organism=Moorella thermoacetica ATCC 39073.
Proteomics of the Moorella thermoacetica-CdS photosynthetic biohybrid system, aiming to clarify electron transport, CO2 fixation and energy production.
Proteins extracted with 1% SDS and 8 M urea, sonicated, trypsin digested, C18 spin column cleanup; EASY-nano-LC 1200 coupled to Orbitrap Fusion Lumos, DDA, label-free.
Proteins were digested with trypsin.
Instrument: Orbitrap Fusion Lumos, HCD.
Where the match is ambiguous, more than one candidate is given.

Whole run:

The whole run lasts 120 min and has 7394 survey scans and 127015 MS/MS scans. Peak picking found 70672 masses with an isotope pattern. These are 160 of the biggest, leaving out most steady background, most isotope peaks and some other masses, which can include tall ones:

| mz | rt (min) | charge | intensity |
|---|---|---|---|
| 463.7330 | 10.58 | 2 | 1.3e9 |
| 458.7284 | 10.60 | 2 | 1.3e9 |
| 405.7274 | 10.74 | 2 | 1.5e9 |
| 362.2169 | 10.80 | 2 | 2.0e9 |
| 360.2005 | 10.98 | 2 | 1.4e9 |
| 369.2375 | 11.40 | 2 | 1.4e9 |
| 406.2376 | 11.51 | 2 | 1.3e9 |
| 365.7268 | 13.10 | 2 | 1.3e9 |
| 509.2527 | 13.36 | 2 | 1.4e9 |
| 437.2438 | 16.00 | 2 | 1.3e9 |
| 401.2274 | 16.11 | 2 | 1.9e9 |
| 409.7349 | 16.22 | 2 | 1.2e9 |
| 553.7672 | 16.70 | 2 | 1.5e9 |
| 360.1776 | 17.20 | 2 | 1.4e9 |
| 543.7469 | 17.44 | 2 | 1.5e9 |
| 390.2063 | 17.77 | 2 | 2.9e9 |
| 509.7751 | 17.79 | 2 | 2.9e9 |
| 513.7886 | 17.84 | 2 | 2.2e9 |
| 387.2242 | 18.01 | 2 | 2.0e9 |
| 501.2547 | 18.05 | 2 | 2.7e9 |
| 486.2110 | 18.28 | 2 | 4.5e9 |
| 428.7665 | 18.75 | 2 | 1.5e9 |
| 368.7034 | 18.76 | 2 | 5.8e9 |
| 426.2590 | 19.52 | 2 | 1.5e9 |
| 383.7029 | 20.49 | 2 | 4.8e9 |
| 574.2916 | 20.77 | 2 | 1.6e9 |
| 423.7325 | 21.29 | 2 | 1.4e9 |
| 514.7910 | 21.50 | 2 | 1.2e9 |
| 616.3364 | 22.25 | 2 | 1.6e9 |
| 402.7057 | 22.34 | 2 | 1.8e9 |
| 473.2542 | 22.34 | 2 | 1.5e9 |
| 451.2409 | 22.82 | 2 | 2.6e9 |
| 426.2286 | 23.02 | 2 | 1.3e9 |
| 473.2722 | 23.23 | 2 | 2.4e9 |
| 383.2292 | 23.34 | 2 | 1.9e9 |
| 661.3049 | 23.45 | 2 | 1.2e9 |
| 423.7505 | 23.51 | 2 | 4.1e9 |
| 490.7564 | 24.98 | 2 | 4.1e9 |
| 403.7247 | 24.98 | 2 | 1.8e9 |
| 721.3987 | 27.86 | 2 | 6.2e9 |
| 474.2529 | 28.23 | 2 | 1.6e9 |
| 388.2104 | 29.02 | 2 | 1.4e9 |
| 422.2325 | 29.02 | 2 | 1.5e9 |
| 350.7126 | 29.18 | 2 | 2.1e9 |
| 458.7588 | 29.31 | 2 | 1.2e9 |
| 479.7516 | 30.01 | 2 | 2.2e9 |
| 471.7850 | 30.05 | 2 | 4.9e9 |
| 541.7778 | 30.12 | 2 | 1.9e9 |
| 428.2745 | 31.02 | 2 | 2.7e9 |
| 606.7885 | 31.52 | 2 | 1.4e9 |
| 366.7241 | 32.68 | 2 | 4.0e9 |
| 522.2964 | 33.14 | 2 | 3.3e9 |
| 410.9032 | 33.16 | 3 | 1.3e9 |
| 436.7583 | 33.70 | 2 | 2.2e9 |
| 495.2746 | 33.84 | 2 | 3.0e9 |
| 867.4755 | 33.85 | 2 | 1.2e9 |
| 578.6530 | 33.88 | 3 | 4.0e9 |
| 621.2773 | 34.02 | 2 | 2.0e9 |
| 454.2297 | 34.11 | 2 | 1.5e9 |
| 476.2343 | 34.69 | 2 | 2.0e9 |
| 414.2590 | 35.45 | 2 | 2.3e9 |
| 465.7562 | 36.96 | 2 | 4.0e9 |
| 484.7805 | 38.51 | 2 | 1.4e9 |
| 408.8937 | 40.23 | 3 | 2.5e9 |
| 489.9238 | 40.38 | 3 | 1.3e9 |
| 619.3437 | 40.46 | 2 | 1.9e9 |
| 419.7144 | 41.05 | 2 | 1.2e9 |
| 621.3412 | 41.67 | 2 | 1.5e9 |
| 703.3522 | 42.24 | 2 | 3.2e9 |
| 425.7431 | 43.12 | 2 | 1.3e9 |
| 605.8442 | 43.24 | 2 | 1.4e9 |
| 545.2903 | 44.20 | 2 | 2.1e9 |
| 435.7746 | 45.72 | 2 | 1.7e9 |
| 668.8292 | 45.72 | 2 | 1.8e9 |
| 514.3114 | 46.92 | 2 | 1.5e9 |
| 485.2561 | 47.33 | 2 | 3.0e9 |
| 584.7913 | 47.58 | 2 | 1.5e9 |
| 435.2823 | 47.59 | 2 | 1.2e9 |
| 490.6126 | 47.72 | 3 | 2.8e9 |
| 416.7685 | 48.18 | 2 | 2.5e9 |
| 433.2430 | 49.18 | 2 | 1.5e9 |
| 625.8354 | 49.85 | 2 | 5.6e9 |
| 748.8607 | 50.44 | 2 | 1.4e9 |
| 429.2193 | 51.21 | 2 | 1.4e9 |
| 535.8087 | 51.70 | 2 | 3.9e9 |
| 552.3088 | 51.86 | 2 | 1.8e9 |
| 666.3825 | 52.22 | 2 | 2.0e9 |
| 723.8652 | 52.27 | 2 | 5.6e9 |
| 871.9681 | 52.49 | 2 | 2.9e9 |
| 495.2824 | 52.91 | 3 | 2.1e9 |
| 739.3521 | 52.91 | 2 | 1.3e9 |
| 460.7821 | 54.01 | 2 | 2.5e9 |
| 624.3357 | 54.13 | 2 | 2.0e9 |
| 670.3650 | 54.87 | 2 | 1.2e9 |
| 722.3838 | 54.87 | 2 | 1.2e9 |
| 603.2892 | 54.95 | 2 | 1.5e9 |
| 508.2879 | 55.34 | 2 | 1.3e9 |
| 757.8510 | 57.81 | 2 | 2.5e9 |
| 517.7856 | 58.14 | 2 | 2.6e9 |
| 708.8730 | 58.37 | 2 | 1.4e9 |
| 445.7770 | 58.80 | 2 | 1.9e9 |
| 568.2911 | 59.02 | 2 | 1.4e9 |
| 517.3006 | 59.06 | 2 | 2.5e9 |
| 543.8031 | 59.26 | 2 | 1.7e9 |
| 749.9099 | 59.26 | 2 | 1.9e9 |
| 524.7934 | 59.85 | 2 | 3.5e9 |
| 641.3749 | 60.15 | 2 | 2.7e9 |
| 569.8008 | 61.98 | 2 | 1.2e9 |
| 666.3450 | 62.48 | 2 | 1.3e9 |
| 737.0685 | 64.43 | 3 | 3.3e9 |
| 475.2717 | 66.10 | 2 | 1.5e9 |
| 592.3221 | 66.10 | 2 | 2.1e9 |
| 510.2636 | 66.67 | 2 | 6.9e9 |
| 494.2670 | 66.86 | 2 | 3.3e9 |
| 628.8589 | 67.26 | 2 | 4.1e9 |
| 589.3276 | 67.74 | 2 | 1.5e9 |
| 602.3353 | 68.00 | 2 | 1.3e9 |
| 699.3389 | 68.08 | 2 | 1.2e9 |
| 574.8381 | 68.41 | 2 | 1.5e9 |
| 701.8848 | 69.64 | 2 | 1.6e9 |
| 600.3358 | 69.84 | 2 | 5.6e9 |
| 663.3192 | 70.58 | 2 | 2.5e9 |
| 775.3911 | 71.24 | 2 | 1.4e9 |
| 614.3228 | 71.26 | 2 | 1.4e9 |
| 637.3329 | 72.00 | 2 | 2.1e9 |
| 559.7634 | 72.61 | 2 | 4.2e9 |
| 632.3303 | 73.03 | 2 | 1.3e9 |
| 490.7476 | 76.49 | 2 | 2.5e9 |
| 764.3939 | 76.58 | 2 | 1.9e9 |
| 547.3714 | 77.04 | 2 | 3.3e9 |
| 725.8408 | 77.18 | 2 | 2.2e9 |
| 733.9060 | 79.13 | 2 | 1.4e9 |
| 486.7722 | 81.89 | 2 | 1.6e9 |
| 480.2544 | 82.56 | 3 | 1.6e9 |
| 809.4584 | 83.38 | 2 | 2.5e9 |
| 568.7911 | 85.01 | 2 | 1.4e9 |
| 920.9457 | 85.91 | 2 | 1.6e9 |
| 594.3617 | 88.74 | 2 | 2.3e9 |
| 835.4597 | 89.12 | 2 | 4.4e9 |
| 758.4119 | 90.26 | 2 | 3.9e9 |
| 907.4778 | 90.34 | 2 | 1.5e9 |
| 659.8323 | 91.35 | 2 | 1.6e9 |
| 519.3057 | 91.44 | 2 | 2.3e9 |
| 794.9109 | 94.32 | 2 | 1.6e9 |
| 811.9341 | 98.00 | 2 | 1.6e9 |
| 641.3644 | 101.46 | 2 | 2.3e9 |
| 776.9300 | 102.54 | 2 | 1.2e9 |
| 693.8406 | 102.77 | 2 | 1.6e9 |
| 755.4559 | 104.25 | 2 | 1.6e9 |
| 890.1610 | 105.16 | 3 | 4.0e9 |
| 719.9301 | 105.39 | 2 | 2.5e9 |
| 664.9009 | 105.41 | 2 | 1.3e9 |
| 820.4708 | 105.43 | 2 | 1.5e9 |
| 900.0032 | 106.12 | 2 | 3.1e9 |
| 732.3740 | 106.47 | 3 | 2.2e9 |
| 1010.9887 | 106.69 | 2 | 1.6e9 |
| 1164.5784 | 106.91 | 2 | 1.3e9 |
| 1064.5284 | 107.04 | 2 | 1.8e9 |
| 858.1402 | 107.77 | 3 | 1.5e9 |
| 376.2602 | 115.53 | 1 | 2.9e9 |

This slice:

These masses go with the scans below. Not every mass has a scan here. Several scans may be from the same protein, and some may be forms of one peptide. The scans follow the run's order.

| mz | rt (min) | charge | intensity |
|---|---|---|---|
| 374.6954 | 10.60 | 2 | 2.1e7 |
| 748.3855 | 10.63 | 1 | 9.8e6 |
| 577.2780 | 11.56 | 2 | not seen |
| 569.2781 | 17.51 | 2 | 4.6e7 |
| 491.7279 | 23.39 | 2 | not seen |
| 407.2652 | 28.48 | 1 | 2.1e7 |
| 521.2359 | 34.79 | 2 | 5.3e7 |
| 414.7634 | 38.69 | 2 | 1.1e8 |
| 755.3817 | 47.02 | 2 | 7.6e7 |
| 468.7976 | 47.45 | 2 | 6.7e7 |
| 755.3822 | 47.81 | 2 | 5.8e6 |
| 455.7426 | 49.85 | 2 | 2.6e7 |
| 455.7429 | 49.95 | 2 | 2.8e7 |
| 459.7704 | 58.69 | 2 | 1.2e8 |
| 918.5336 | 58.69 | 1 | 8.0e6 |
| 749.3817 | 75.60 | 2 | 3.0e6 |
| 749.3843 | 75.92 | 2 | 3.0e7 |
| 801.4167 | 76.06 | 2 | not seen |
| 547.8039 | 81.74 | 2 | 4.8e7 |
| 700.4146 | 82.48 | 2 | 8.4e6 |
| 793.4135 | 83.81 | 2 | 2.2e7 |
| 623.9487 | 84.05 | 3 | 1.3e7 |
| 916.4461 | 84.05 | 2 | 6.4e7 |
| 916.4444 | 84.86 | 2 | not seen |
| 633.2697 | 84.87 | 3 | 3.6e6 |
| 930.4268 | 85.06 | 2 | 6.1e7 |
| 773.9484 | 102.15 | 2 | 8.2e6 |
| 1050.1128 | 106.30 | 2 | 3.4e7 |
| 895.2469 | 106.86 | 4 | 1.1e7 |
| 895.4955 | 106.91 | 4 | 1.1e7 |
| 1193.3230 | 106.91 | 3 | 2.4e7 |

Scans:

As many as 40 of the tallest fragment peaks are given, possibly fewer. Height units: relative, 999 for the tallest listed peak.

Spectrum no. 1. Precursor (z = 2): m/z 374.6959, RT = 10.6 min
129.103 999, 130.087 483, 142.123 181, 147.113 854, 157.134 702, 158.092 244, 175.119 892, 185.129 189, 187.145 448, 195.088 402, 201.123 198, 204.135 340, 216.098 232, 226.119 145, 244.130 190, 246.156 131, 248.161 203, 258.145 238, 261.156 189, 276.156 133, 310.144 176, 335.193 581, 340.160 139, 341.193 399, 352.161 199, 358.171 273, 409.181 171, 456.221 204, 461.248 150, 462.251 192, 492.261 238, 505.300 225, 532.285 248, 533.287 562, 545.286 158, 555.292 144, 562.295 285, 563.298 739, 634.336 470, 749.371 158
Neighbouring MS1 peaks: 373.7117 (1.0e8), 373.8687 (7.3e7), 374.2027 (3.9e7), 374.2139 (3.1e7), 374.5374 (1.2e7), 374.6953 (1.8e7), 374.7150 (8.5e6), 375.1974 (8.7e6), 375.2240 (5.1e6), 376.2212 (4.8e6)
Fragment annotation:
mz,ion
129.103,y1-H2O
130.087,y1-NH3
147.113,y1
216.098,a2
248.161,y2
258.145,int GIS
335.193,y3
505.300,y5
634.336,y6
Call: NEGISTK
Estimated confidence: 0.98
From: Lysine--tRNA ligase (lysS, Q2RM49)

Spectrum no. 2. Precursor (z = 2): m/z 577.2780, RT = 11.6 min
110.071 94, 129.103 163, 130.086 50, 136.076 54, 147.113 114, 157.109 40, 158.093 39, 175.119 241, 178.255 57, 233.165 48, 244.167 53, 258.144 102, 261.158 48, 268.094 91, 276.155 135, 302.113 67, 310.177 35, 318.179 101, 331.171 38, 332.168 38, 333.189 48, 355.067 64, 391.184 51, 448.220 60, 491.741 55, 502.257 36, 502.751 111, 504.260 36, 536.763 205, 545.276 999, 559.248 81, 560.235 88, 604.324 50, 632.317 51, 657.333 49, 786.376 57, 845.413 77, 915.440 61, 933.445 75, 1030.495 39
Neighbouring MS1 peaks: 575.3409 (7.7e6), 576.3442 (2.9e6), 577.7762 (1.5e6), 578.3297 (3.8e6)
Fragment annotation:
mz,ion
157.109,y1-H2O
158.093,y1-NH3
175.119,y1
504.260,b4
545.276,p-CH4SO^2
604.324,a5
632.317,b5
657.333,y6-CH4SO
786.376,y7-CH4SO
933.445,y8-CH4SO
Call: RFEAQM(ox)AER
Estimated confidence: 0.90
From: Lysine--tRNA ligase (lysS, Q2RM49)

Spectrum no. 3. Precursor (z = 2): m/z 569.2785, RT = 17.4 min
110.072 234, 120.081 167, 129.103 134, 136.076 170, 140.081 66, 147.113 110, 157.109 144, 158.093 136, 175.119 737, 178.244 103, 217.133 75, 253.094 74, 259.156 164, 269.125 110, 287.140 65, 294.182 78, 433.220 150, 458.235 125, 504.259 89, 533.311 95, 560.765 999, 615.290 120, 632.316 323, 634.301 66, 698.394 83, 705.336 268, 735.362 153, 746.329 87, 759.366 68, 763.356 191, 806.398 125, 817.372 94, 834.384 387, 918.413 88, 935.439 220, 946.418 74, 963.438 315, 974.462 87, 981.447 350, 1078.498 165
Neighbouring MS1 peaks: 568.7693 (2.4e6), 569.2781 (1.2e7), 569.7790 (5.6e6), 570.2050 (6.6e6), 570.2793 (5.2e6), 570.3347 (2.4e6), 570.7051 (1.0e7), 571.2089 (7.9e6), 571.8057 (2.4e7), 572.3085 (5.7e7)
Against scan 2, this peptide measures about 16.00 Da lighter. The peaks in common include that scan's b4, b5 and y1.
Fragment annotation:
mz,ion
120.081,Imm-F
157.109,y1-H2O
158.093,y1-NH3
175.119,y1
433.220,b3
504.259,b4
560.765,p-NH3^2
615.290,b5-NH3
632.316,b5
634.301,y5
705.336,y6
735.362,a6
746.329,b6-NH3
763.356,b6
817.372,b7-NH3
935.439,a8
946.418,b8-NH3
963.438,b8
981.447,y8
Call: RFEAQMAER
Estimated confidence: 0.99
From: Lysine--tRNA ligase (lysS, Q2RM49)

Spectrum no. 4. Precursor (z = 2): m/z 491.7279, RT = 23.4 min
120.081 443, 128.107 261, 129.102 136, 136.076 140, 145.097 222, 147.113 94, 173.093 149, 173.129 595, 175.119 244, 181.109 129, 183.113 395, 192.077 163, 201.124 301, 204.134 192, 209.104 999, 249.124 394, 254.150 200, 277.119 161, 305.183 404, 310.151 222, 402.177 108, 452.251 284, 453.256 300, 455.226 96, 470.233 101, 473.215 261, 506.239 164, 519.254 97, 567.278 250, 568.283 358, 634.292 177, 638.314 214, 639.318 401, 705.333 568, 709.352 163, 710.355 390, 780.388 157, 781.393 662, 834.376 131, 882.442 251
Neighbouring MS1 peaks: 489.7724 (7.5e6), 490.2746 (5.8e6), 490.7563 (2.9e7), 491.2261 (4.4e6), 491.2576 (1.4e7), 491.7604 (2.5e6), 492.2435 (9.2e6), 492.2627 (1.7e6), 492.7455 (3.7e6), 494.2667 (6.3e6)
Fragment annotation:
mz,ion
120.081,Imm-F
175.119,y1
249.124,a2
277.119,b2
506.239,y4
634.292,y5
705.333,y6
834.376,y7
Call: FEAQMAER isolated at M+1
Estimated confidence: 0.99
From: Lysine--tRNA ligase (lysS, Q2RM49)

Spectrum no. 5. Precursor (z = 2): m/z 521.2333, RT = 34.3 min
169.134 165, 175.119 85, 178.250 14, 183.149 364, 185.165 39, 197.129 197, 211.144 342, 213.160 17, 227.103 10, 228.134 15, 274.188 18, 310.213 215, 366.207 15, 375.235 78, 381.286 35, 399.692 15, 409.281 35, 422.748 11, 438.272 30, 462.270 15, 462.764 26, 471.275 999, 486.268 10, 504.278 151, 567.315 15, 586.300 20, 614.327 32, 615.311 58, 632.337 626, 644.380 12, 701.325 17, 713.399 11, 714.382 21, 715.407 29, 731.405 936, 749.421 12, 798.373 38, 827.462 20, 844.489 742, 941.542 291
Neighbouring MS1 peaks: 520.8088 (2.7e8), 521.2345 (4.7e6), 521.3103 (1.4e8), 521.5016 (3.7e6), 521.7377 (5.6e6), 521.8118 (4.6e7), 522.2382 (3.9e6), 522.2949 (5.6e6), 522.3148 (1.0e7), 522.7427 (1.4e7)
Fragment annotation:
mz,ion
175.119,y1
399.692,y6^2
586.300,y4
701.325,y5
798.373,y6
Call: ENPDFTYR
Estimated confidence: 0.90
From: Lysine--tRNA ligase (lysS, Q2RM49)
Likely interfering peptide: VPLVQETVR [z=2] - b2 197.129, y2 274.188, b3 310.213, y3 375.235, b4 409.281, y4 504.278, y5 632.337, y6 731.405, y7 844.489, y8 941.542

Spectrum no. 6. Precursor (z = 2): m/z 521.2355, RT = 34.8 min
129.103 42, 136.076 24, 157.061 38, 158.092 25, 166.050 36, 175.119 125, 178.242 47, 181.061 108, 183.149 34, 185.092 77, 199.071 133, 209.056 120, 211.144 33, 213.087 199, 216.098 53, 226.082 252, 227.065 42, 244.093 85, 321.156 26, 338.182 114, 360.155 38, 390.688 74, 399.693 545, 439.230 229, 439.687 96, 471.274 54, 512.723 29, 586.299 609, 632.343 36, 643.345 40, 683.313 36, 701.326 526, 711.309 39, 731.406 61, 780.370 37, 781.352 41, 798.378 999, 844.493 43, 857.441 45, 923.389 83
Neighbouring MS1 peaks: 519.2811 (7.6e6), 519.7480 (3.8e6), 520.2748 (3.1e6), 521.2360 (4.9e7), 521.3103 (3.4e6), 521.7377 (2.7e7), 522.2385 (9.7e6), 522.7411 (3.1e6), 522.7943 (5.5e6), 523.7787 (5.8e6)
Same precursor as scan 5 and at about the same time. The peaks in common include that scan's y1, y4, y5, y6 and y6^2.
Fragment annotation:
mz,ion
136.076,Imm-Y
158.092,y1-NH3
175.119,y1
185.092,int PD-CO
213.087,int PD
216.098,a2
226.082,b2-H2O
227.065,b2-NH3
244.093,b2
321.156,y2-NH3
338.182,y2
360.155,int PDF
390.688,y6-H2O^2
399.693,y6^2
439.230,y3
512.723,p-NH3^2
586.299,y4
683.313,y5-H2O
701.326,y5
780.370,y6-H2O
781.352,y6-NH3
798.378,y6
Call: ENPDFTYR
Estimated confidence: 0.99
From: Lysine--tRNA ligase (lysS, Q2RM49)

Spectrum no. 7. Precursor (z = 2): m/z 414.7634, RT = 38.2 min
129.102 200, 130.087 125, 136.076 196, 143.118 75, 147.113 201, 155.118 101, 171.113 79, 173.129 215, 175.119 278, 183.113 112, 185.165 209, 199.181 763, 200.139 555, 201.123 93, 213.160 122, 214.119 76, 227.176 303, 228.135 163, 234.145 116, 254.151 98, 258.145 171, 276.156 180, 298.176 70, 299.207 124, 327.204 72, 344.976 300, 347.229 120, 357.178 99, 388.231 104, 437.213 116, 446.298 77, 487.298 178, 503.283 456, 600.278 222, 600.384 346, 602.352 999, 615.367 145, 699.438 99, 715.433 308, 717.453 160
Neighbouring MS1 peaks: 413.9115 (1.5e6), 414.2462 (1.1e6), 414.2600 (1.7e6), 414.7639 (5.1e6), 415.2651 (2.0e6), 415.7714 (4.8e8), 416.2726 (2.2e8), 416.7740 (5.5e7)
Fragment annotation:
mz,ion
129.102,y1-H2O
130.087,y1-NH3
143.118,int GL-CO
147.113,y1
171.113,int GL
185.165,int LV-CO
199.181,a2
213.160,int LV
214.119,int VGG
227.176,b2
228.135,int GGL
258.145,y2-H2O
276.156,y2
327.204,int LVGG
357.178,int GGLE
503.283,y5
602.352,y6
715.433,y7
Call: LLVGGLEK
Estimated confidence: 0.99
From: Lysine--tRNA ligase (lysS, Q2RM49)

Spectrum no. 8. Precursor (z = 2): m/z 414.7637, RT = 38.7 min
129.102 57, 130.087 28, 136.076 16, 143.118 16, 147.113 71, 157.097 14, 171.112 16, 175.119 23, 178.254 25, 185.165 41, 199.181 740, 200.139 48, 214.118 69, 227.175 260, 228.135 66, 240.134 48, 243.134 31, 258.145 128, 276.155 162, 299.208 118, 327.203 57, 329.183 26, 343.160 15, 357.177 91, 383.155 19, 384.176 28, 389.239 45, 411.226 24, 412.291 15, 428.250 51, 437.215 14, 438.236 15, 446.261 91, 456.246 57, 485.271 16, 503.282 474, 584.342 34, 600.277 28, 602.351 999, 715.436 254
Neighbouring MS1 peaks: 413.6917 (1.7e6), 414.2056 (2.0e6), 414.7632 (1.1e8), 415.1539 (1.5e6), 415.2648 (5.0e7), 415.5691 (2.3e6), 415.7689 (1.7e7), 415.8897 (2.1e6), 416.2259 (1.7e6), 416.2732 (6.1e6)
Same precursor as scan 7 and at about the same time. Recurring here: scan 7's b2, y1, y2, y5, y6 and y7.
Fragment annotation:
mz,ion
129.102,y1-H2O
130.087,y1-NH3
143.118,int GL-CO
147.113,y1
157.097,int VG
171.112,int GL
199.181,a2
214.118,int VGG
227.175,b2
228.135,int GGL
243.134,int LE
258.145,y2-H2O
276.155,y2
327.203,int LVGG
357.177,int GGLE
389.239,y3
428.250,y4-H2O
446.261,y4
485.271,y5-H2O
503.282,y5
584.342,y6-H2O
602.351,y6
715.436,y7
Call: LLVGGLEK
Estimated confidence: 0.99
From: Lysine--tRNA ligase (lysS, Q2RM49)

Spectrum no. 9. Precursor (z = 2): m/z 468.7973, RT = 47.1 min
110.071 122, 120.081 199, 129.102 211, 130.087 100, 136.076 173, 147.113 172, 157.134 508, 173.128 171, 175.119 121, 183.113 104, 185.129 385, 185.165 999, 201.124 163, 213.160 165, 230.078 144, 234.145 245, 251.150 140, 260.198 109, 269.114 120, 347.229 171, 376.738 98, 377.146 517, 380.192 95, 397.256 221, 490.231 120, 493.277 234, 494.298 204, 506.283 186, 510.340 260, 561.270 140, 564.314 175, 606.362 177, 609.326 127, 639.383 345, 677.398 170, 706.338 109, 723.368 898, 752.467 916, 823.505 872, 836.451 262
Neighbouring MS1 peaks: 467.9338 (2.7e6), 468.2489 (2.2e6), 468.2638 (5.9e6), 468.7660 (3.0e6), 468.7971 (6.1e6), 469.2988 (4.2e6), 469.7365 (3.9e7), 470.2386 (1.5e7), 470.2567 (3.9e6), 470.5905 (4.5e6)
Fragment annotation:
mz,ion
110.071,Imm-H
129.102,y1-H2O
130.087,y1-NH3
147.113,y1
157.134,a2
185.129,b2
251.150,int LH
260.198,y2
376.738,y6^2
380.192,int ELH
397.256,y3
493.277,int LELH
510.340,y4
639.383,y5
677.398,b6
752.467,y6
823.505,y7
Call: IALELHLK
Estimated confidence: 0.99
From: Lysine--tRNA ligase (lysS, Q2RM49)
Likely interfering peptide: VINDFLSK [z=2] - b2 213.160, y2 234.145, y3 347.229, y4 494.298, y5 609.326, y6 723.368, y7 836.451

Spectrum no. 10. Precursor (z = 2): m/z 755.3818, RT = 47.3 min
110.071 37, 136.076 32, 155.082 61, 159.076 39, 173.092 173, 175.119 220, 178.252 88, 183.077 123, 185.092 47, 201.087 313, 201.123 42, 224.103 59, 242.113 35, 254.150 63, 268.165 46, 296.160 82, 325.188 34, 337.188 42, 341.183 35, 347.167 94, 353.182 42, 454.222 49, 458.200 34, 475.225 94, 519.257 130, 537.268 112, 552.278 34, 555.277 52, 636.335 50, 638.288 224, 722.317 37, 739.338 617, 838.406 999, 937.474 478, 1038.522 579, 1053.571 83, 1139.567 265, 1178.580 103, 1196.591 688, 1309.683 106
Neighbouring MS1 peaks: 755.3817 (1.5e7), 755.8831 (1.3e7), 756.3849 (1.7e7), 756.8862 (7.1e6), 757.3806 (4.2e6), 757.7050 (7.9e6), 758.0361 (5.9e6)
Fragment annotation:
mz,ion
136.076,Imm-Y
159.076,int GT
173.092,a2
175.119,y1
183.077,b2-H2O
201.087,b2
201.123,int TV
296.160,b3-H2O
347.167,y3
353.182,b4-H2O
458.200,y4-NH3
475.225,y4
555.277,b6-H2O
638.288,y5
722.317,y6-NH3
739.338,y6
838.406,y7
937.474,y8
1038.522,y9
1139.567,y10
1178.580,y11-H2O
1196.591,y11
1309.683,y12
Call: EALGTTVVTYQGDR
Estimated confidence: 0.99
From: Lysine--tRNA ligase (lysS, Q2RM49)

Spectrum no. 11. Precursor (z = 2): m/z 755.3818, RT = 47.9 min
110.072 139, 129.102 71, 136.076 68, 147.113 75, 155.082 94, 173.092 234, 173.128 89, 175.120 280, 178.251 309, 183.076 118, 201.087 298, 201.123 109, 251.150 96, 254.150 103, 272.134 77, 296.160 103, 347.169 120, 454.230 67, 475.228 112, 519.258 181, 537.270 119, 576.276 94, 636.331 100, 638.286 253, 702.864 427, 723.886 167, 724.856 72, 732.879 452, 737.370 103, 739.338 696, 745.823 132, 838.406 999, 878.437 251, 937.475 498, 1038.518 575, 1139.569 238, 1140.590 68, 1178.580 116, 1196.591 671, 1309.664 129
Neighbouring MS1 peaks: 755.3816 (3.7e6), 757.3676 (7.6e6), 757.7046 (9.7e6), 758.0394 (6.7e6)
Same precursor as scan 10. Shared peaks include that scan's y5, y6, y7, y8, y9, y10, y11 and y12.
Fragment annotation:
mz,ion
136.076,Imm-Y
173.092,a2
173.128,int TV-CO
175.120,y1
183.076,b2-H2O
201.087,b2
201.123,int TV
272.134,y2-H2O
296.160,b3-H2O
347.169,y3
454.230,b5-H2O
475.228,y4
638.286,y5
739.338,y6
838.406,y7
937.475,y8
1038.518,y9
1139.569,y10
1178.580,y11-H2O
1196.591,y11
1309.664,y12
Call: EALGTTVVTYQGDR
Estimated confidence: 0.99
From: Lysine--tRNA ligase (lysS, Q2RM49)

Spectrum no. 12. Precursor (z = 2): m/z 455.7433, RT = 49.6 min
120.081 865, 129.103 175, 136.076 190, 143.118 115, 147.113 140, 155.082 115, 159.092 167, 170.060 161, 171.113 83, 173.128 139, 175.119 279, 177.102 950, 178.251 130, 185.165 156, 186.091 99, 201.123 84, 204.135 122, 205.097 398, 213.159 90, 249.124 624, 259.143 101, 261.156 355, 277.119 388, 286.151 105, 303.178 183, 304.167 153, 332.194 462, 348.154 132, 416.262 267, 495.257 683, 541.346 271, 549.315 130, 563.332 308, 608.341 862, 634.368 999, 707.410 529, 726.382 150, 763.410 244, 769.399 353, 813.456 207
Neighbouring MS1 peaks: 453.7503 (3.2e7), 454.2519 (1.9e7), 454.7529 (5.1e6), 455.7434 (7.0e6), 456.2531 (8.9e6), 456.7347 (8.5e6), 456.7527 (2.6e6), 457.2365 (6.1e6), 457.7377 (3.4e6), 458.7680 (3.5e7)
Fragment annotation:
mz,ion
120.081,Imm-F
175.119,y1
249.124,a2
277.119,b2
286.151,y3-NH3
303.178,y3
348.154,b3
416.262,y4
563.332,y5
634.368,y6
763.410,y7
Call: FEAFIAGR
Estimated confidence: 0.99
From: Lysine--tRNA ligase (lysS, Q2RM49)
Likely interfering peptide: GFVLYAGGK [z=2] - y1 147.113, y2 204.135, b2 205.097, y3 261.156, b3 304.167, y4 332.194, y5 495.257, y6 608.341, y7 707.410

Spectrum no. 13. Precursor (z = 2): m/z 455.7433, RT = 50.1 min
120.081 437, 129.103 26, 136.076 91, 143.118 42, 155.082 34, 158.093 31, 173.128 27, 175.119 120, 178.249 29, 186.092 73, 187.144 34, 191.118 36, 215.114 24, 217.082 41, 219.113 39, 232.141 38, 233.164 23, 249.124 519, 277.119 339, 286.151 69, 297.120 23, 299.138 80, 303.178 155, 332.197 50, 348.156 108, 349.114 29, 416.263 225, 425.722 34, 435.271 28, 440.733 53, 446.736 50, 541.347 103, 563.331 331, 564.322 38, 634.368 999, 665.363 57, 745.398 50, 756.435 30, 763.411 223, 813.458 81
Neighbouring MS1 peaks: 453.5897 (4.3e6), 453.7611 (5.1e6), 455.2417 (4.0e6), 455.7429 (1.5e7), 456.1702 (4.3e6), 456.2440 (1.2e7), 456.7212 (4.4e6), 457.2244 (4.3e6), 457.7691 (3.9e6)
Same precursor as scan 12 and at about the same time. The peaks in common include scan 12's b2, b3, y1, y3, y4, y5, y6 and y7.
Fragment annotation:
mz,ion
120.081,Imm-F
158.093,y1-NH3
175.119,y1
191.118,int AF-CO
215.114,y2-NH3
219.113,int AF
232.141,y2
249.124,a2
277.119,b2
286.151,y3-NH3
303.178,y3
332.197,int AFI
348.156,b3
416.263,y4
446.736,p-H2O^2
563.331,y5
634.368,y6
745.398,y7-H2O
763.411,y7
Call: FEAFIAGR
Estimated confidence: 0.99
From: Lysine--tRNA ligase (lysS, Q2RM49)

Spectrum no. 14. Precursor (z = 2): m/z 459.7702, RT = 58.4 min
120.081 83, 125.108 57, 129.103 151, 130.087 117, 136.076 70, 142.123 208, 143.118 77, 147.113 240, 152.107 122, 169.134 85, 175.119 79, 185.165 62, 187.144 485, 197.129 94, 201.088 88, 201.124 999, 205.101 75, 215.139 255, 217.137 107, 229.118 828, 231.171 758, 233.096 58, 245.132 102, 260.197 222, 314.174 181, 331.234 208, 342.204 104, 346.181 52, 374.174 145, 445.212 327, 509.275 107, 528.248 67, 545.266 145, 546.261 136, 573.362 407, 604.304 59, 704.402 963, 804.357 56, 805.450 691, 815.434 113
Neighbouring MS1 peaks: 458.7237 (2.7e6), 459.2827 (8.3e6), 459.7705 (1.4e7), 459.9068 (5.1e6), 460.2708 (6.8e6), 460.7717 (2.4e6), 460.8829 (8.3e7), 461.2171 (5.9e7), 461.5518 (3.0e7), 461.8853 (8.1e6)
Fragment annotation:
mz,ion
129.103,y1-H2O
130.087,y1-NH3
147.113,y1
187.144,a2
197.129,b2-H2O
201.088,int EA
205.101,int TM-CO
215.139,b2
217.137,int ML-CO
233.096,int TM
245.132,int ML
260.197,y2
314.174,int LEA
331.234,y3
346.181,b3
374.174,int MLE
445.212,int MLEA
573.362,y5
704.402,y6
805.450,y7
Call: LTMLEAIK
Estimated confidence: 0.95
From: Lysine--tRNA ligase (lysS, Q2RM49)

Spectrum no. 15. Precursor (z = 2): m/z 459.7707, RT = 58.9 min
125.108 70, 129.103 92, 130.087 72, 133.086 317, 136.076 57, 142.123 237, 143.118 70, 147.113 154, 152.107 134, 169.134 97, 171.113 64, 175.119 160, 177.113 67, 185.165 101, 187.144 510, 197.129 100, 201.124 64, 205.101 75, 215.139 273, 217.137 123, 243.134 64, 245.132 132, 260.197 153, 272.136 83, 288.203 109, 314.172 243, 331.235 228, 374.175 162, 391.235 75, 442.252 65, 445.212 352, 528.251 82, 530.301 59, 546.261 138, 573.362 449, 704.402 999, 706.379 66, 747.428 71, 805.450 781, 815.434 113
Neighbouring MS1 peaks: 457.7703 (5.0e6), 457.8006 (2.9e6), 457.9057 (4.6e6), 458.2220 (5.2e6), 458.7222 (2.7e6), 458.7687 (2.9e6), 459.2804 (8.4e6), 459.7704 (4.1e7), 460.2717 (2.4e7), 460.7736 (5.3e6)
The same precursor as scan 14 and at about the same time. Shared peaks include that scan's b2, y1, y2, y3, y5, y6 and y7.
Fragment annotation:
mz,ion
129.103,y1-H2O
130.087,y1-NH3
147.113,y1
187.144,a2
197.129,b2-H2O
215.139,b2
217.137,int ML-CO
243.134,int LE
245.132,int ML
260.197,y2
314.172,int LEA
331.235,y3
374.175,int MLE
445.212,int MLEA
573.362,y5
704.402,y6
805.450,y7
Call: LTMLEAIK
Estimated confidence: 0.95
From: Lysine--tRNA ligase (lysS, Q2RM49)

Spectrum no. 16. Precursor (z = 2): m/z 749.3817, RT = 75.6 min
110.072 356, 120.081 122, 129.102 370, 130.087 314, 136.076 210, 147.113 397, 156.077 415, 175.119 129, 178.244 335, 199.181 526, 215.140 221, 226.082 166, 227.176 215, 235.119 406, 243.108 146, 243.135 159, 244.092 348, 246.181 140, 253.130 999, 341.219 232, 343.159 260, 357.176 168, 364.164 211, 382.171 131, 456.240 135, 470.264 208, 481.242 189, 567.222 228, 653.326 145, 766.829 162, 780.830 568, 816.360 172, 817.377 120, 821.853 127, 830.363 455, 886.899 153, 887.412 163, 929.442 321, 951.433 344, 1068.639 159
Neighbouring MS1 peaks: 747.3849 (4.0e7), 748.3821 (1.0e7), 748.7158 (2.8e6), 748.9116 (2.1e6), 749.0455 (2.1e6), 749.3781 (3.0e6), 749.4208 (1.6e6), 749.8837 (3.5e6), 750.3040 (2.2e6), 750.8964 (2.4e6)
Fragment annotation:
mz,ion
110.072,Imm-H
120.081,Imm-F
156.077,y1
199.181,a2
227.176,b2
235.119,y2-H2O
253.130,y2
341.219,b3
343.159,int NEV
357.176,int INE
364.164,y3-H2O
382.171,y3
470.264,b4
481.242,y4
653.326,y6
929.442,y8
Call: IINEVFEATVEPH
Estimated confidence: 0.99
From: Lysine--tRNA ligase (lysS, Q2RM49)

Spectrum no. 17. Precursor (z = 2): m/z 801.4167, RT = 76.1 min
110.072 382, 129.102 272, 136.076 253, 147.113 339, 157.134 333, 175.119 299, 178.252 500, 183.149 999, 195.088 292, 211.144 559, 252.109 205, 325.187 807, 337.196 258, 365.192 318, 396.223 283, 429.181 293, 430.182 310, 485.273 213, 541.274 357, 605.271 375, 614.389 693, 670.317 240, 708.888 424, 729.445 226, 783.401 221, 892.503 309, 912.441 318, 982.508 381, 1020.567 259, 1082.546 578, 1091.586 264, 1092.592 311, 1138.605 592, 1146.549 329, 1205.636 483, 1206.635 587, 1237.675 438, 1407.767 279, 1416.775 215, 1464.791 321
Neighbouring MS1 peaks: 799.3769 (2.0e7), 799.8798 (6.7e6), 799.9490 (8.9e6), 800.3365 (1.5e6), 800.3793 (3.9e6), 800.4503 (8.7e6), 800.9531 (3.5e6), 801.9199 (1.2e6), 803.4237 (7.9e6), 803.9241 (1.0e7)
Fragment annotation:
mz,ion
175.119,y1
325.187,b4-H2O
541.274,y5-CH4SO
605.271,y5
670.317,y6-CH4SO
783.401,y7-CH4SO
912.441,y8-CH4SO
1082.546,y10-CH4SO
1146.549,y10
Call: AAISLGLEIEPGM(ox)ER
Estimated confidence: 0.60
Other candidates: other (0.40)
From: Lysine--tRNA ligase (lysS, Q2RM49), if the peptide is right

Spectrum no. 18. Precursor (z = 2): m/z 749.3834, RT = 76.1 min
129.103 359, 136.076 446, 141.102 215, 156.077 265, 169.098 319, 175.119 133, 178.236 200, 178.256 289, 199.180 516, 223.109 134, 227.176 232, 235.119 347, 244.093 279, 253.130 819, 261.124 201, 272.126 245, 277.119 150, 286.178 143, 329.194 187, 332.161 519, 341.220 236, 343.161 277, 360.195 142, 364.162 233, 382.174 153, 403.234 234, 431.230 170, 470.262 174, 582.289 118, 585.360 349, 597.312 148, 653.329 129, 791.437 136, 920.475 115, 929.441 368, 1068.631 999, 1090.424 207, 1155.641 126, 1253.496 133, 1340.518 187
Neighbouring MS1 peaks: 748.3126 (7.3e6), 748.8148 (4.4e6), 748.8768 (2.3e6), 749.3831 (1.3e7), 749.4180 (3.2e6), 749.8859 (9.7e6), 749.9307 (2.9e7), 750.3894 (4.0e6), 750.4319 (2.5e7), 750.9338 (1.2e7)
The same precursor as scan 16. Recurring here: that scan's b2, b3, b4, y1, y2, y3, y6 and y8.
Fragment annotation:
mz,ion
156.077,y1
199.180,a2
227.176,b2
235.119,y2-H2O
253.130,y2
341.220,b3
343.161,int NEV
364.162,y3-H2O
382.174,y3
470.262,b4
582.289,y5
653.329,y6
929.441,y8
Call: IINEVFEATVEPH
Estimated confidence: 0.99
From: Lysine--tRNA ligase (lysS, Q2RM49)

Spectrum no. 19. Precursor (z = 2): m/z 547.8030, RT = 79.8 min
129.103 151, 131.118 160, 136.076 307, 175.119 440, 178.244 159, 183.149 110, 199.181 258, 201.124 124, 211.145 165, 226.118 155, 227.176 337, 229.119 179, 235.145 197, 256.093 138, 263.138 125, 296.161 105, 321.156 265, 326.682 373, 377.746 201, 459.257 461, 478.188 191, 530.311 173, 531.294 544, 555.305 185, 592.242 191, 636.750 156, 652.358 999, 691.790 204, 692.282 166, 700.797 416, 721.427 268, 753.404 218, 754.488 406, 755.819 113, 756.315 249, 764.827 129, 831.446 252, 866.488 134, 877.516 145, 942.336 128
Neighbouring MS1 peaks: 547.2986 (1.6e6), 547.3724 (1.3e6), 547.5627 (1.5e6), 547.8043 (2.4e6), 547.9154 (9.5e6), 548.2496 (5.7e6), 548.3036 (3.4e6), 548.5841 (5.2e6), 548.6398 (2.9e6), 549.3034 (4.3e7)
Fragment annotation:
mz,ion
175.119,y1
201.124,a2
229.119,b2
296.161,int TPP
326.682,y5^2
555.305,y4
652.358,y5
753.404,y6
866.488,y7
Call: LDLTPPWPR
Estimated confidence: 0.99
From: Lysine--tRNA ligase (lysS, Q2RM49)

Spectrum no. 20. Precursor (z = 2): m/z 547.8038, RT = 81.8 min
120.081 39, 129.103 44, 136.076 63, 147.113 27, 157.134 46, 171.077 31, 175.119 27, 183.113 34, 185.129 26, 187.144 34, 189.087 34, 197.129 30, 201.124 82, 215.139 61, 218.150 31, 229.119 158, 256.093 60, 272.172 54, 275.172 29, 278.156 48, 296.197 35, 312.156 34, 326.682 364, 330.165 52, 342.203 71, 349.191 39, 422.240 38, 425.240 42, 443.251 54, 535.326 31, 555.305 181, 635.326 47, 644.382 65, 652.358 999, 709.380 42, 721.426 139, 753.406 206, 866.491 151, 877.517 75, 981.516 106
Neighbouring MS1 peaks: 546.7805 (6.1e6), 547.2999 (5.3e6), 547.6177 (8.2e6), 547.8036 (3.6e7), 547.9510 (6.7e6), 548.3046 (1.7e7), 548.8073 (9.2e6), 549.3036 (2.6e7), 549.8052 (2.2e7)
The same precursor as scan 19, but 2 min later. Recurring here: that scan's b2, y1, y4, y5, y5^2, y6 and y7.
Fragment annotation:
mz,ion
175.119,y1
187.144,int LT-CO
197.129,int LT-H2O
201.124,a2
215.139,int LT
229.119,b2
272.172,y2
278.156,y4^2
312.156,int DLT-H2O
326.682,y5^2
330.165,int DLT
342.203,b3
425.240,b4-H2O
443.251,b4
555.305,y4
635.326,y5-NH3
652.358,y5
753.406,y6
866.491,y7
981.516,y8
Call: LDLTPPWPR
Estimated confidence: 0.99
From: Lysine--tRNA ligase (lysS, Q2RM49)

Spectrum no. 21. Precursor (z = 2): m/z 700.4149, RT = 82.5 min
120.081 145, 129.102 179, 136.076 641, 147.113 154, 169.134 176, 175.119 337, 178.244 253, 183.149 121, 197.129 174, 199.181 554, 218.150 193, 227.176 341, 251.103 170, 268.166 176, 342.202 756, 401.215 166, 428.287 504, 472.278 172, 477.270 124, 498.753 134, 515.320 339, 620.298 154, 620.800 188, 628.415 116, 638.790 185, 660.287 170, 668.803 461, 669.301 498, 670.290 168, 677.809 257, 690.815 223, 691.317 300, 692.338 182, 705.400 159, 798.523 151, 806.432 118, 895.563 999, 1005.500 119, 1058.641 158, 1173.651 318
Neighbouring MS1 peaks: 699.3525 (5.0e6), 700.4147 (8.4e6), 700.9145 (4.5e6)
Fragment annotation:
mz,ion
129.102,y1-H2O
136.076,Imm-Y
147.113,y1
169.134,int PV-CO
197.129,int PV
199.181,a2
218.150,y2
227.176,b2
268.166,int PVA
342.202,b3
428.287,y4
515.320,y5
895.563,y9
1173.651,y11
Call: ILDYPVAISPLAK
Estimated confidence: 0.99
From: Lysine--tRNA ligase (lysS, Q2RM49)

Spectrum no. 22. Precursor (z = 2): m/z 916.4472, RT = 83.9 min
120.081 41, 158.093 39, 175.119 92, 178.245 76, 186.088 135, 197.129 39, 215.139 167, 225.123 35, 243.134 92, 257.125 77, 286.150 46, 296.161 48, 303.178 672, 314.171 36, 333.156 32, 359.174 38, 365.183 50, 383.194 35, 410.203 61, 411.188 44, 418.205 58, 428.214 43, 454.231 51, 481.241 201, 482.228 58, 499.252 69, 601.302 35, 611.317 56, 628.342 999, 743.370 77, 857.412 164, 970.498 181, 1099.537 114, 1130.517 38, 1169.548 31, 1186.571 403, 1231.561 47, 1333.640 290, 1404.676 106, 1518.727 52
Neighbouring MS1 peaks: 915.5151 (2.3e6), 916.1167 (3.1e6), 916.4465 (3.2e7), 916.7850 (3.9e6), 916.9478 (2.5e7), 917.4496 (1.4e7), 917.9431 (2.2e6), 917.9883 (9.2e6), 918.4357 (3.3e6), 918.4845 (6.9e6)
Fragment annotation:
mz,ion
120.081,Imm-F
158.093,y1-NH3
175.119,y1
186.088,int AN
215.139,a2
225.123,b2-H2O
243.134,b2
257.125,int ANA
286.150,y2-NH3
296.161,b3-H2O
303.178,y2
314.171,b3
333.156,int NAF
410.203,b4-H2O
411.188,b4-NH3
418.205,y3
428.214,b4
454.231,int PIDQ
481.241,b5-H2O
482.228,b5-NH3
499.252,b5
611.317,y5-NH3
628.342,y5
743.370,y6
857.412,y7
970.498,y8
1099.537,y9
1169.548,y10-NH3
1186.571,y10
1333.640,y11
1404.676,y12
1518.727,y13
Call: ELANAFSELNDPIDQR
Estimated confidence: 0.99
From: Lysine--tRNA ligase (lysS, Q2RM49)

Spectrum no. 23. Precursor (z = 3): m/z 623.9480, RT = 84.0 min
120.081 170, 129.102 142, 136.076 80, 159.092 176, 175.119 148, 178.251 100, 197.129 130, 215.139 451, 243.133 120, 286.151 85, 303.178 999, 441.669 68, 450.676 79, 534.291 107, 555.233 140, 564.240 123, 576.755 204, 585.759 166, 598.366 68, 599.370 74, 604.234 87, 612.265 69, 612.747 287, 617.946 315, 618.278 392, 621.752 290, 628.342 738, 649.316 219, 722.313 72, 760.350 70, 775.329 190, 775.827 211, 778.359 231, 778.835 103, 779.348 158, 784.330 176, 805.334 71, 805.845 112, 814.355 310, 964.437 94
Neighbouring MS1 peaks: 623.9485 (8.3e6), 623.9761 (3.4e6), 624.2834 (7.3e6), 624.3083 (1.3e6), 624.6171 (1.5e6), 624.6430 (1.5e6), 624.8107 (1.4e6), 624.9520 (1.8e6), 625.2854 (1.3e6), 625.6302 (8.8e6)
Fragment annotation:
mz,ion
120.081,Imm-F
175.119,y1
215.139,a2
243.133,b2
286.151,y2-NH3
303.178,y2
617.946,p-H2O^3
618.278,p-NH3^3
628.342,y5
778.835,y13^2
805.845,y14-NH3^2
814.355,y14^2
Call: ELANAFSELNDPIDQR with a calcium ion in place of two protons (+37.947 Da); the site is not settled
Estimated confidence: 0.40
Other candidates: other (0.60)
From: Lysine--tRNA ligase (lysS, Q2RM49), if the peptide is right

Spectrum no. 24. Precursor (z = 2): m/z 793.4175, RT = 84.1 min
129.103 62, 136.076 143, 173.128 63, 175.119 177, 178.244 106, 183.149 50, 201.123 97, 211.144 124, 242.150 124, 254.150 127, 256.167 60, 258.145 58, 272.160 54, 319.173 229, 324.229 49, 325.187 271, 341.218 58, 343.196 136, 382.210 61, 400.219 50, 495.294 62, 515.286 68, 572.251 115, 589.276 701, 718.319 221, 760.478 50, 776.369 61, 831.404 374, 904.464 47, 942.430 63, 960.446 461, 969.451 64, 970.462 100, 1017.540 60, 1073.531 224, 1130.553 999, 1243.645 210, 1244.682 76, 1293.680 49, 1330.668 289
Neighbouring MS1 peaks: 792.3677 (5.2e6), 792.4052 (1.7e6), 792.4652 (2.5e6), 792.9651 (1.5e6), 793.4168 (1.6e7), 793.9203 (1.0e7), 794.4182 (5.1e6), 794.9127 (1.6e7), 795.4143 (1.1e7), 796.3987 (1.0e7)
Fragment annotation:
mz,ion
173.128,int IS-CO
175.119,y1
201.123,int IS
254.150,int AIS-H2O
256.167,b3
258.145,int SLG
272.160,int AIS
325.187,b4-H2O
343.196,b4
495.294,b6-H2O
572.251,y5-NH3
589.276,y5
718.319,y6
831.404,y7
942.430,y8-H2O
960.446,y8
1073.531,y9
1130.553,y10
1243.645,y11
1330.668,y12
Call: AAISLGLEIEPGMER
Estimated confidence: 0.99
From: Lysine--tRNA ligase (lysS, Q2RM49)

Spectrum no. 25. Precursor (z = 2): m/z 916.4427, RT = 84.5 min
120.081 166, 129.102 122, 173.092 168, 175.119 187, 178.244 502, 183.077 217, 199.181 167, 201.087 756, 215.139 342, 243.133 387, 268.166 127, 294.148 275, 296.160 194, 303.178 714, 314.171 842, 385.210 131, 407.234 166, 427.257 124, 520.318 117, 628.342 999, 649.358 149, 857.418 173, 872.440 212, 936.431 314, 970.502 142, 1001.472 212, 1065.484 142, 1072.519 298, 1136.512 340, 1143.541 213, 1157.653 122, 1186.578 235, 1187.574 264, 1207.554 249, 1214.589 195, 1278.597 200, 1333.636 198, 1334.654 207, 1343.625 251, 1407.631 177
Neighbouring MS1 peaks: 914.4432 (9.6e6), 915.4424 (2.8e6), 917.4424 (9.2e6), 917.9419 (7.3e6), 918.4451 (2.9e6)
The same precursor as scan 22. Recurring here: that scan's b3, y1, y2, y5, y7, y8, y10 and y11.
Fragment annotation:
mz,ion
120.081,Imm-F
175.119,y1
215.139,a2
243.133,b2
296.160,b3-H2O
303.178,y2
314.171,b3
628.342,y5
857.418,y7
970.502,y8
1186.578,y10
1187.574,y10 iso1
1333.636,y11
Call: ELANAFSELNDPIDQR
Estimated confidence: 0.95
From: Lysine--tRNA ligase (lysS, Q2RM49)

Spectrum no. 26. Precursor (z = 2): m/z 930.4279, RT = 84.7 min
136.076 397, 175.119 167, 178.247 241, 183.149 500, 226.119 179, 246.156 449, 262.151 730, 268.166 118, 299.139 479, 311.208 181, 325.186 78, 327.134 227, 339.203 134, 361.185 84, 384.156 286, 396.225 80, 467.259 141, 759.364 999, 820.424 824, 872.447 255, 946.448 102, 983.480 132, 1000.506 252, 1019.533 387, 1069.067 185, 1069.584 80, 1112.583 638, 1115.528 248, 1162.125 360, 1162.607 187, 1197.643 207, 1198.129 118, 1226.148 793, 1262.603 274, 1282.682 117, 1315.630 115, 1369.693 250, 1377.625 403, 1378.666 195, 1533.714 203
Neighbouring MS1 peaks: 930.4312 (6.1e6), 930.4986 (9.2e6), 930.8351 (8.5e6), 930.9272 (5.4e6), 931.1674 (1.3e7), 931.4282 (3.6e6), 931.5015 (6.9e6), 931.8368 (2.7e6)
Fragment annotation:
mz,ion
136.076,Imm-Y
175.119,y1
246.156,y2
299.139,a2
327.134,b2
339.203,int QLP
361.185,y3
384.156,b3
759.364,y7
872.447,y8
983.480,y9-NH3
1000.506,y9
1115.528,y10
1262.603,y11
1377.625,y12
1533.714,y14
Call: YYGVDFDQLPTAEDAR
Estimated confidence: 0.99
From: Lysine--tRNA ligase (lysS, Q2RM49)

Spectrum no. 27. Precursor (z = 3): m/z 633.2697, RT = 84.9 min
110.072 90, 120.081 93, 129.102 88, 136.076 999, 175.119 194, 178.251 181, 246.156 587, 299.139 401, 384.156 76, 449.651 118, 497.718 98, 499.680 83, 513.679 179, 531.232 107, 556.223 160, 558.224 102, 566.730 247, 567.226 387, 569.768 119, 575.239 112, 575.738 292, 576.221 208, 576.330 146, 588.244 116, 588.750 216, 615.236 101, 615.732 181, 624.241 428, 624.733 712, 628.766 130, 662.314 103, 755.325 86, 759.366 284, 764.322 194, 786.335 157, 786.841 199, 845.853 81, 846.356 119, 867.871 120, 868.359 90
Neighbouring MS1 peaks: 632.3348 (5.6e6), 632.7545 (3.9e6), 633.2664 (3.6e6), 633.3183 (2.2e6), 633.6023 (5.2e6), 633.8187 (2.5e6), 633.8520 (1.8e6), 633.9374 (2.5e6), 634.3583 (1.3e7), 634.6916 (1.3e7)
Fragment annotation:
mz,ion
120.081,Imm-F
136.076,Imm-Y
175.119,y1
246.156,y2
299.139,a2
384.156,b3
662.314,y6
759.366,y7
786.335,y14^2
786.841,y14^2 iso1
867.871,y15^2
Call: YYGVDFDQLPTAEDAR and a calcium ion in place of two protons (+37.947 Da), position not fixed by the fragments
Estimated confidence: 0.40
Other candidates: other (0.60)
From: Lysine--tRNA ligase (lysS, Q2RM49), if the peptide is right

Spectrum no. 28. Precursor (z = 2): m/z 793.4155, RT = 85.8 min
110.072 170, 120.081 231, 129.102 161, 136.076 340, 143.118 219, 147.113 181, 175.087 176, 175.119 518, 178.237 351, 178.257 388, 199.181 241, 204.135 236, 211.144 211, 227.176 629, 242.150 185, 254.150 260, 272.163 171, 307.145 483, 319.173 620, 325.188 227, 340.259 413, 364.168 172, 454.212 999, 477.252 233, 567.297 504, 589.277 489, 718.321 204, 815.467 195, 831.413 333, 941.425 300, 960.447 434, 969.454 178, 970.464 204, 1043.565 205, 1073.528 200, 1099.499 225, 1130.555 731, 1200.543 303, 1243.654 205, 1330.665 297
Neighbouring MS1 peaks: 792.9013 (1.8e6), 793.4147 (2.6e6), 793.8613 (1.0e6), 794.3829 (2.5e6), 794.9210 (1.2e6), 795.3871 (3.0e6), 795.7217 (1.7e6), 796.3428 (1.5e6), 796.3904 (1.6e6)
Same precursor as scan 24, but 2 min later. Shared peaks include that scan's y1, y5, y6, y8, y9, y10 and y12.
Fragment annotation:
mz,ion
175.119,y1
254.150,int AIS-H2O
272.163,int AIS
325.188,b4-H2O
589.277,y5
718.321,y6
960.447,y8
1073.528,y9
1130.555,y10
1330.665,y12
Call: AAISLGLEIEPGMER
Estimated confidence: 0.99
From: Lysine--tRNA ligase (lysS, Q2RM49)

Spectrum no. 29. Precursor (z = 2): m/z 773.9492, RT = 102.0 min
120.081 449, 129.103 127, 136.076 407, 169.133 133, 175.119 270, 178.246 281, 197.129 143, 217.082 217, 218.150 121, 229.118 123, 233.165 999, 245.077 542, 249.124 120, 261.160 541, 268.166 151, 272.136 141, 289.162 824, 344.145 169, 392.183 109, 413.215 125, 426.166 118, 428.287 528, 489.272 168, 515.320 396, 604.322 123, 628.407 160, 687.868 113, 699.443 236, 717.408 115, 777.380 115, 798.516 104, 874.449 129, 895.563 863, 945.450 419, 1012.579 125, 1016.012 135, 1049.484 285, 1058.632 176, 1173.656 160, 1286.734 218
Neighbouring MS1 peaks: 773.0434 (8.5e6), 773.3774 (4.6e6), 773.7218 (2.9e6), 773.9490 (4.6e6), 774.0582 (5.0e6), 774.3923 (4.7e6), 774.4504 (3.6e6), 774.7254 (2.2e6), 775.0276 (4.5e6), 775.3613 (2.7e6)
Against scan 21, the neutral mass is about 147.07 Da heavier. Recurring here: that scan's y2, y4, y5, y9 and y11. Moved by the same mass: scan 21's b3 to 489.272 (b4 here).
Fragment annotation:
mz,ion
120.081,Imm-F
129.103,y1-H2O
136.076,Imm-Y
169.133,int PV-CO
197.129,int PV
218.150,y2
229.118,int LD
233.165,a2
261.160,b2
268.166,int PVA
392.183,int LDY
428.287,y4
489.272,b4
515.320,y5
628.407,y6
699.443,y7
798.516,y8
895.563,y9
1058.632,y10
1173.656,y11
1286.734,y12
Call: FILDYPVAISPLAK
Estimated confidence: 0.99
From: Lysine--tRNA ligase (lysS, Q2RM49)

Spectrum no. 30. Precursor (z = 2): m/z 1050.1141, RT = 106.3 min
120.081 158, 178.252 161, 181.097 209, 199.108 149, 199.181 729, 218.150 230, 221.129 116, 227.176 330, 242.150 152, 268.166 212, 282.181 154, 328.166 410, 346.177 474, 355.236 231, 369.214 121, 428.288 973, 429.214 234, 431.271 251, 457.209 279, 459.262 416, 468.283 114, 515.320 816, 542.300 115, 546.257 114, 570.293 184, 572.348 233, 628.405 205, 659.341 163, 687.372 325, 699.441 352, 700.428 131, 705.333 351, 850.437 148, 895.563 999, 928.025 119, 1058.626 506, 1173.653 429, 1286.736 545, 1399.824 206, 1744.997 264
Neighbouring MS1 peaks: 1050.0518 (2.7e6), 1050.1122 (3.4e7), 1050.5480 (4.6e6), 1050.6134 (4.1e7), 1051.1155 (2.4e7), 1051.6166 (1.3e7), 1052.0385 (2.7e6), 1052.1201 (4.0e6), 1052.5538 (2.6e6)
Relative to scan 29, the neutral mass is about 552.33 Da heavier. Shared peaks include that scan's y4, y5, y6, y7, y9, y10, y11 and y12.
Fragment annotation:
mz,ion
120.081,Imm-F
181.097,int PT-H2O
199.108,int PT
199.181,a2
218.150,y2
227.176,b2
242.150,int IQ
268.166,int PVA
282.181,int PLA
328.166,int PTF-H2O
346.177,int PTF
355.236,b3
369.214,int AISP
428.288,y4
459.262,int PTFI
468.283,int PVAIS
515.320,y5
572.348,int PTFIL
628.405,y6
687.372,int PTFILD
699.441,y7
895.563,y9
928.025,y17-H2O^2
1058.626,y10
1173.653,y11
1286.736,y12
1399.824,y13
1744.997,y16
Call: LIQPTFILDYPVAISPLAK
Estimated confidence: 0.99
From: Lysine--tRNA ligase (lysS, Q2RM49)

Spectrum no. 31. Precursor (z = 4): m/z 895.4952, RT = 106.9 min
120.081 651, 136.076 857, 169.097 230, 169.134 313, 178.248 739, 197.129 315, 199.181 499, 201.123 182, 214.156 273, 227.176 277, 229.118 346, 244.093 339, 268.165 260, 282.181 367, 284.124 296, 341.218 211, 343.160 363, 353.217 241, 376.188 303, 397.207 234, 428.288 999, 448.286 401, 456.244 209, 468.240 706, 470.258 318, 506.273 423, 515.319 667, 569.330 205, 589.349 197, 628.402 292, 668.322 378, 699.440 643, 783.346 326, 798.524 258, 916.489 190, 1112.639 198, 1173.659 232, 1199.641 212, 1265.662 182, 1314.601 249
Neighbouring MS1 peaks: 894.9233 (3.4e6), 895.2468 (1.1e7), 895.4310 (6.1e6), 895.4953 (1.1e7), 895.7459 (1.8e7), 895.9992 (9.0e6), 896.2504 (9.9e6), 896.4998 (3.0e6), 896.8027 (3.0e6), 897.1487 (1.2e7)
Fragment annotation:
mz,ion
120.081,Imm-F
136.076,Imm-Y
169.134,int PV-CO
197.129,int PV
199.181,a2
201.123,y2-NH3
227.176,b2
229.118,int EV
244.093,int NE
268.165,int PVA
282.181,int PLA
341.218,b3
343.160,int NEV
376.188,int EVF
428.288,y4
448.286,y9^2
456.244,int INEV
470.258,b4
515.319,y5
569.330,b5
589.349,int PHLIQ
628.402,y6
699.440,y7
916.489,b8
1173.659,y11
Call: IINEVFEATVEPHLIQPTFILDYPVAISPLAK isolated at M+1
Estimated confidence: 0.90
From: Lysine--tRNA ligase (lysS, Q2RM49)

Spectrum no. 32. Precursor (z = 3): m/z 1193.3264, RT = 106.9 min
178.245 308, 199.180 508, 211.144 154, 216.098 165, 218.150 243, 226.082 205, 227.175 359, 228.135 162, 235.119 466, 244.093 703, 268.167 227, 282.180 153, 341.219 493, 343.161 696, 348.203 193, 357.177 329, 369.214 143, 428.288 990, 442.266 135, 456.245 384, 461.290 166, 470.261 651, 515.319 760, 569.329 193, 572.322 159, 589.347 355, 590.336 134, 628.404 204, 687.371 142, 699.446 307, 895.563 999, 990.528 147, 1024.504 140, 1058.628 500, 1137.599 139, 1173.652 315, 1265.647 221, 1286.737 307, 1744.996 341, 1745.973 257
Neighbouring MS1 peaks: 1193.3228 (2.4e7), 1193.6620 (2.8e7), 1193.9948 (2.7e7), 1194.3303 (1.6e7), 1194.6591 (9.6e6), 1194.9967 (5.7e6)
Relative to scan 30, the neutral mass is about 1478.74 Da heavier. The peaks in common include that scan's y5, y6, y7, y9, y10, y11, y12 and y16.
Fragment annotation:
mz,ion
199.180,a2
211.144,int PL
216.098,int NE-CO
218.150,y2
226.082,int NE-H2O
227.175,b2
228.135,int IN
235.119,int PH
244.093,int NE
268.167,int PVA
282.180,int PLA
341.219,b3
343.161,int NEV
348.203,int PHL
357.177,int INE
369.214,int AISP
428.288,y4
442.266,a4
456.245,int INEV
461.290,int PHLI
470.261,b4
515.319,y5
569.329,b5
589.347,int PHLIQ
628.404,y6
687.371,int PTFILD
699.446,y7
895.563,y9
1058.628,y10
1173.652,y11
1286.737,y12
1744.996,y16
Call: IINEVFEATVEPHLIQPTFILDYPVAISPLAK
Estimated confidence: 0.90
From: Lysine--tRNA ligase (lysS, Q2RM49)

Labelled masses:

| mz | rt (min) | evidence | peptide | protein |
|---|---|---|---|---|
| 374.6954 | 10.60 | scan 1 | NEGISTK | lysS |
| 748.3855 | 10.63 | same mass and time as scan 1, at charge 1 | NEGISTK | lysS |
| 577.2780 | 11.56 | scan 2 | RFEAQM(ox)AER | lysS |
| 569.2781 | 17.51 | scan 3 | RFEAQMAER | lysS |
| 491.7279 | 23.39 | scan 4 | FEAQMAER isolated at M+1 | lysS |
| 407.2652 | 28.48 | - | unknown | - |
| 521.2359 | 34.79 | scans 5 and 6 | ENPDFTYR | lysS |
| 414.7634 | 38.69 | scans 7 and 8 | LLVGGLEK | lysS |
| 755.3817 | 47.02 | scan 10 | EALGTTVVTYQGDR | lysS |
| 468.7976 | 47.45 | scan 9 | IALELHLK | lysS |
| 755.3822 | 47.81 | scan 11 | EALGTTVVTYQGDR | lysS |
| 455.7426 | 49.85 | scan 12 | FEAFIAGR | lysS |
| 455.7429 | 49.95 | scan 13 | FEAFIAGR | lysS |
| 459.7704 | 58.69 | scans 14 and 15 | LTMLEAIK | lysS |
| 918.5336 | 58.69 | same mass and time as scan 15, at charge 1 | LTMLEAIK | lysS |
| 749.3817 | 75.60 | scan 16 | IINEVFEATVEPH | lysS |
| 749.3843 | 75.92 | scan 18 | IINEVFEATVEPH | lysS |
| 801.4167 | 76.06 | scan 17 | AAISLGLEIEPGM(ox)ER (uncertain) | lysS, if the peptide is right |
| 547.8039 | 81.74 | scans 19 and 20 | LDLTPPWPR | lysS |
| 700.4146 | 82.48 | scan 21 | ILDYPVAISPLAK | lysS |
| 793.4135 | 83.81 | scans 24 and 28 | AAISLGLEIEPGMER | lysS |
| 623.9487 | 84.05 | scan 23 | ELANAFSELNDPIDQR with a calcium ion in place of two protons (+37.947 Da) (unlocalised) (only a guess) | lysS, if the peptide is right |
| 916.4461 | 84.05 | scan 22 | ELANAFSELNDPIDQR | lysS |
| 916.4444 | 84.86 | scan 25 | ELANAFSELNDPIDQR | lysS |
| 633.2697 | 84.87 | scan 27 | YYGVDFDQLPTAEDAR with a calcium ion in place of two protons (+37.947 Da); the site is not settled (only a guess) | lysS, if the peptide is right |
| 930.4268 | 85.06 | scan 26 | YYGVDFDQLPTAEDAR | lysS |
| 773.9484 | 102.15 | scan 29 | FILDYPVAISPLAK | lysS |
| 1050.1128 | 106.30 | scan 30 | LIQPTFILDYPVAISPLAK | lysS |
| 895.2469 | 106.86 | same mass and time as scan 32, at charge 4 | IINEVFEATVEPHLIQPTFILDYPVAISPLAK | lysS |
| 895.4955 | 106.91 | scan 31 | IINEVFEATVEPHLIQPTFILDYPVAISPLAK isolated at M+1 | lysS |
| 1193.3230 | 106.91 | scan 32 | IINEVFEATVEPHLIQPTFILDYPVAISPLAK | lysS |

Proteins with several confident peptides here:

- Scans 1, 2, 3, 4, 5, 6, 7, 8, 9, 10, 11, 12, 13, 14, 15, 16, 18, 19, 20, 21, 22, 24, 25, 26, 28, 29, 30, 31 and 32: 18 peptides of Lysine--tRNA ligase (lysS, Q2RM49). These scans cover residues 222-229, 231-238, 248-254, 288-318, 320-335, 337-351, 354-385, 389-420 and 422-430 of its 489 residues. Scans 17, 23 and 27 may belong here too.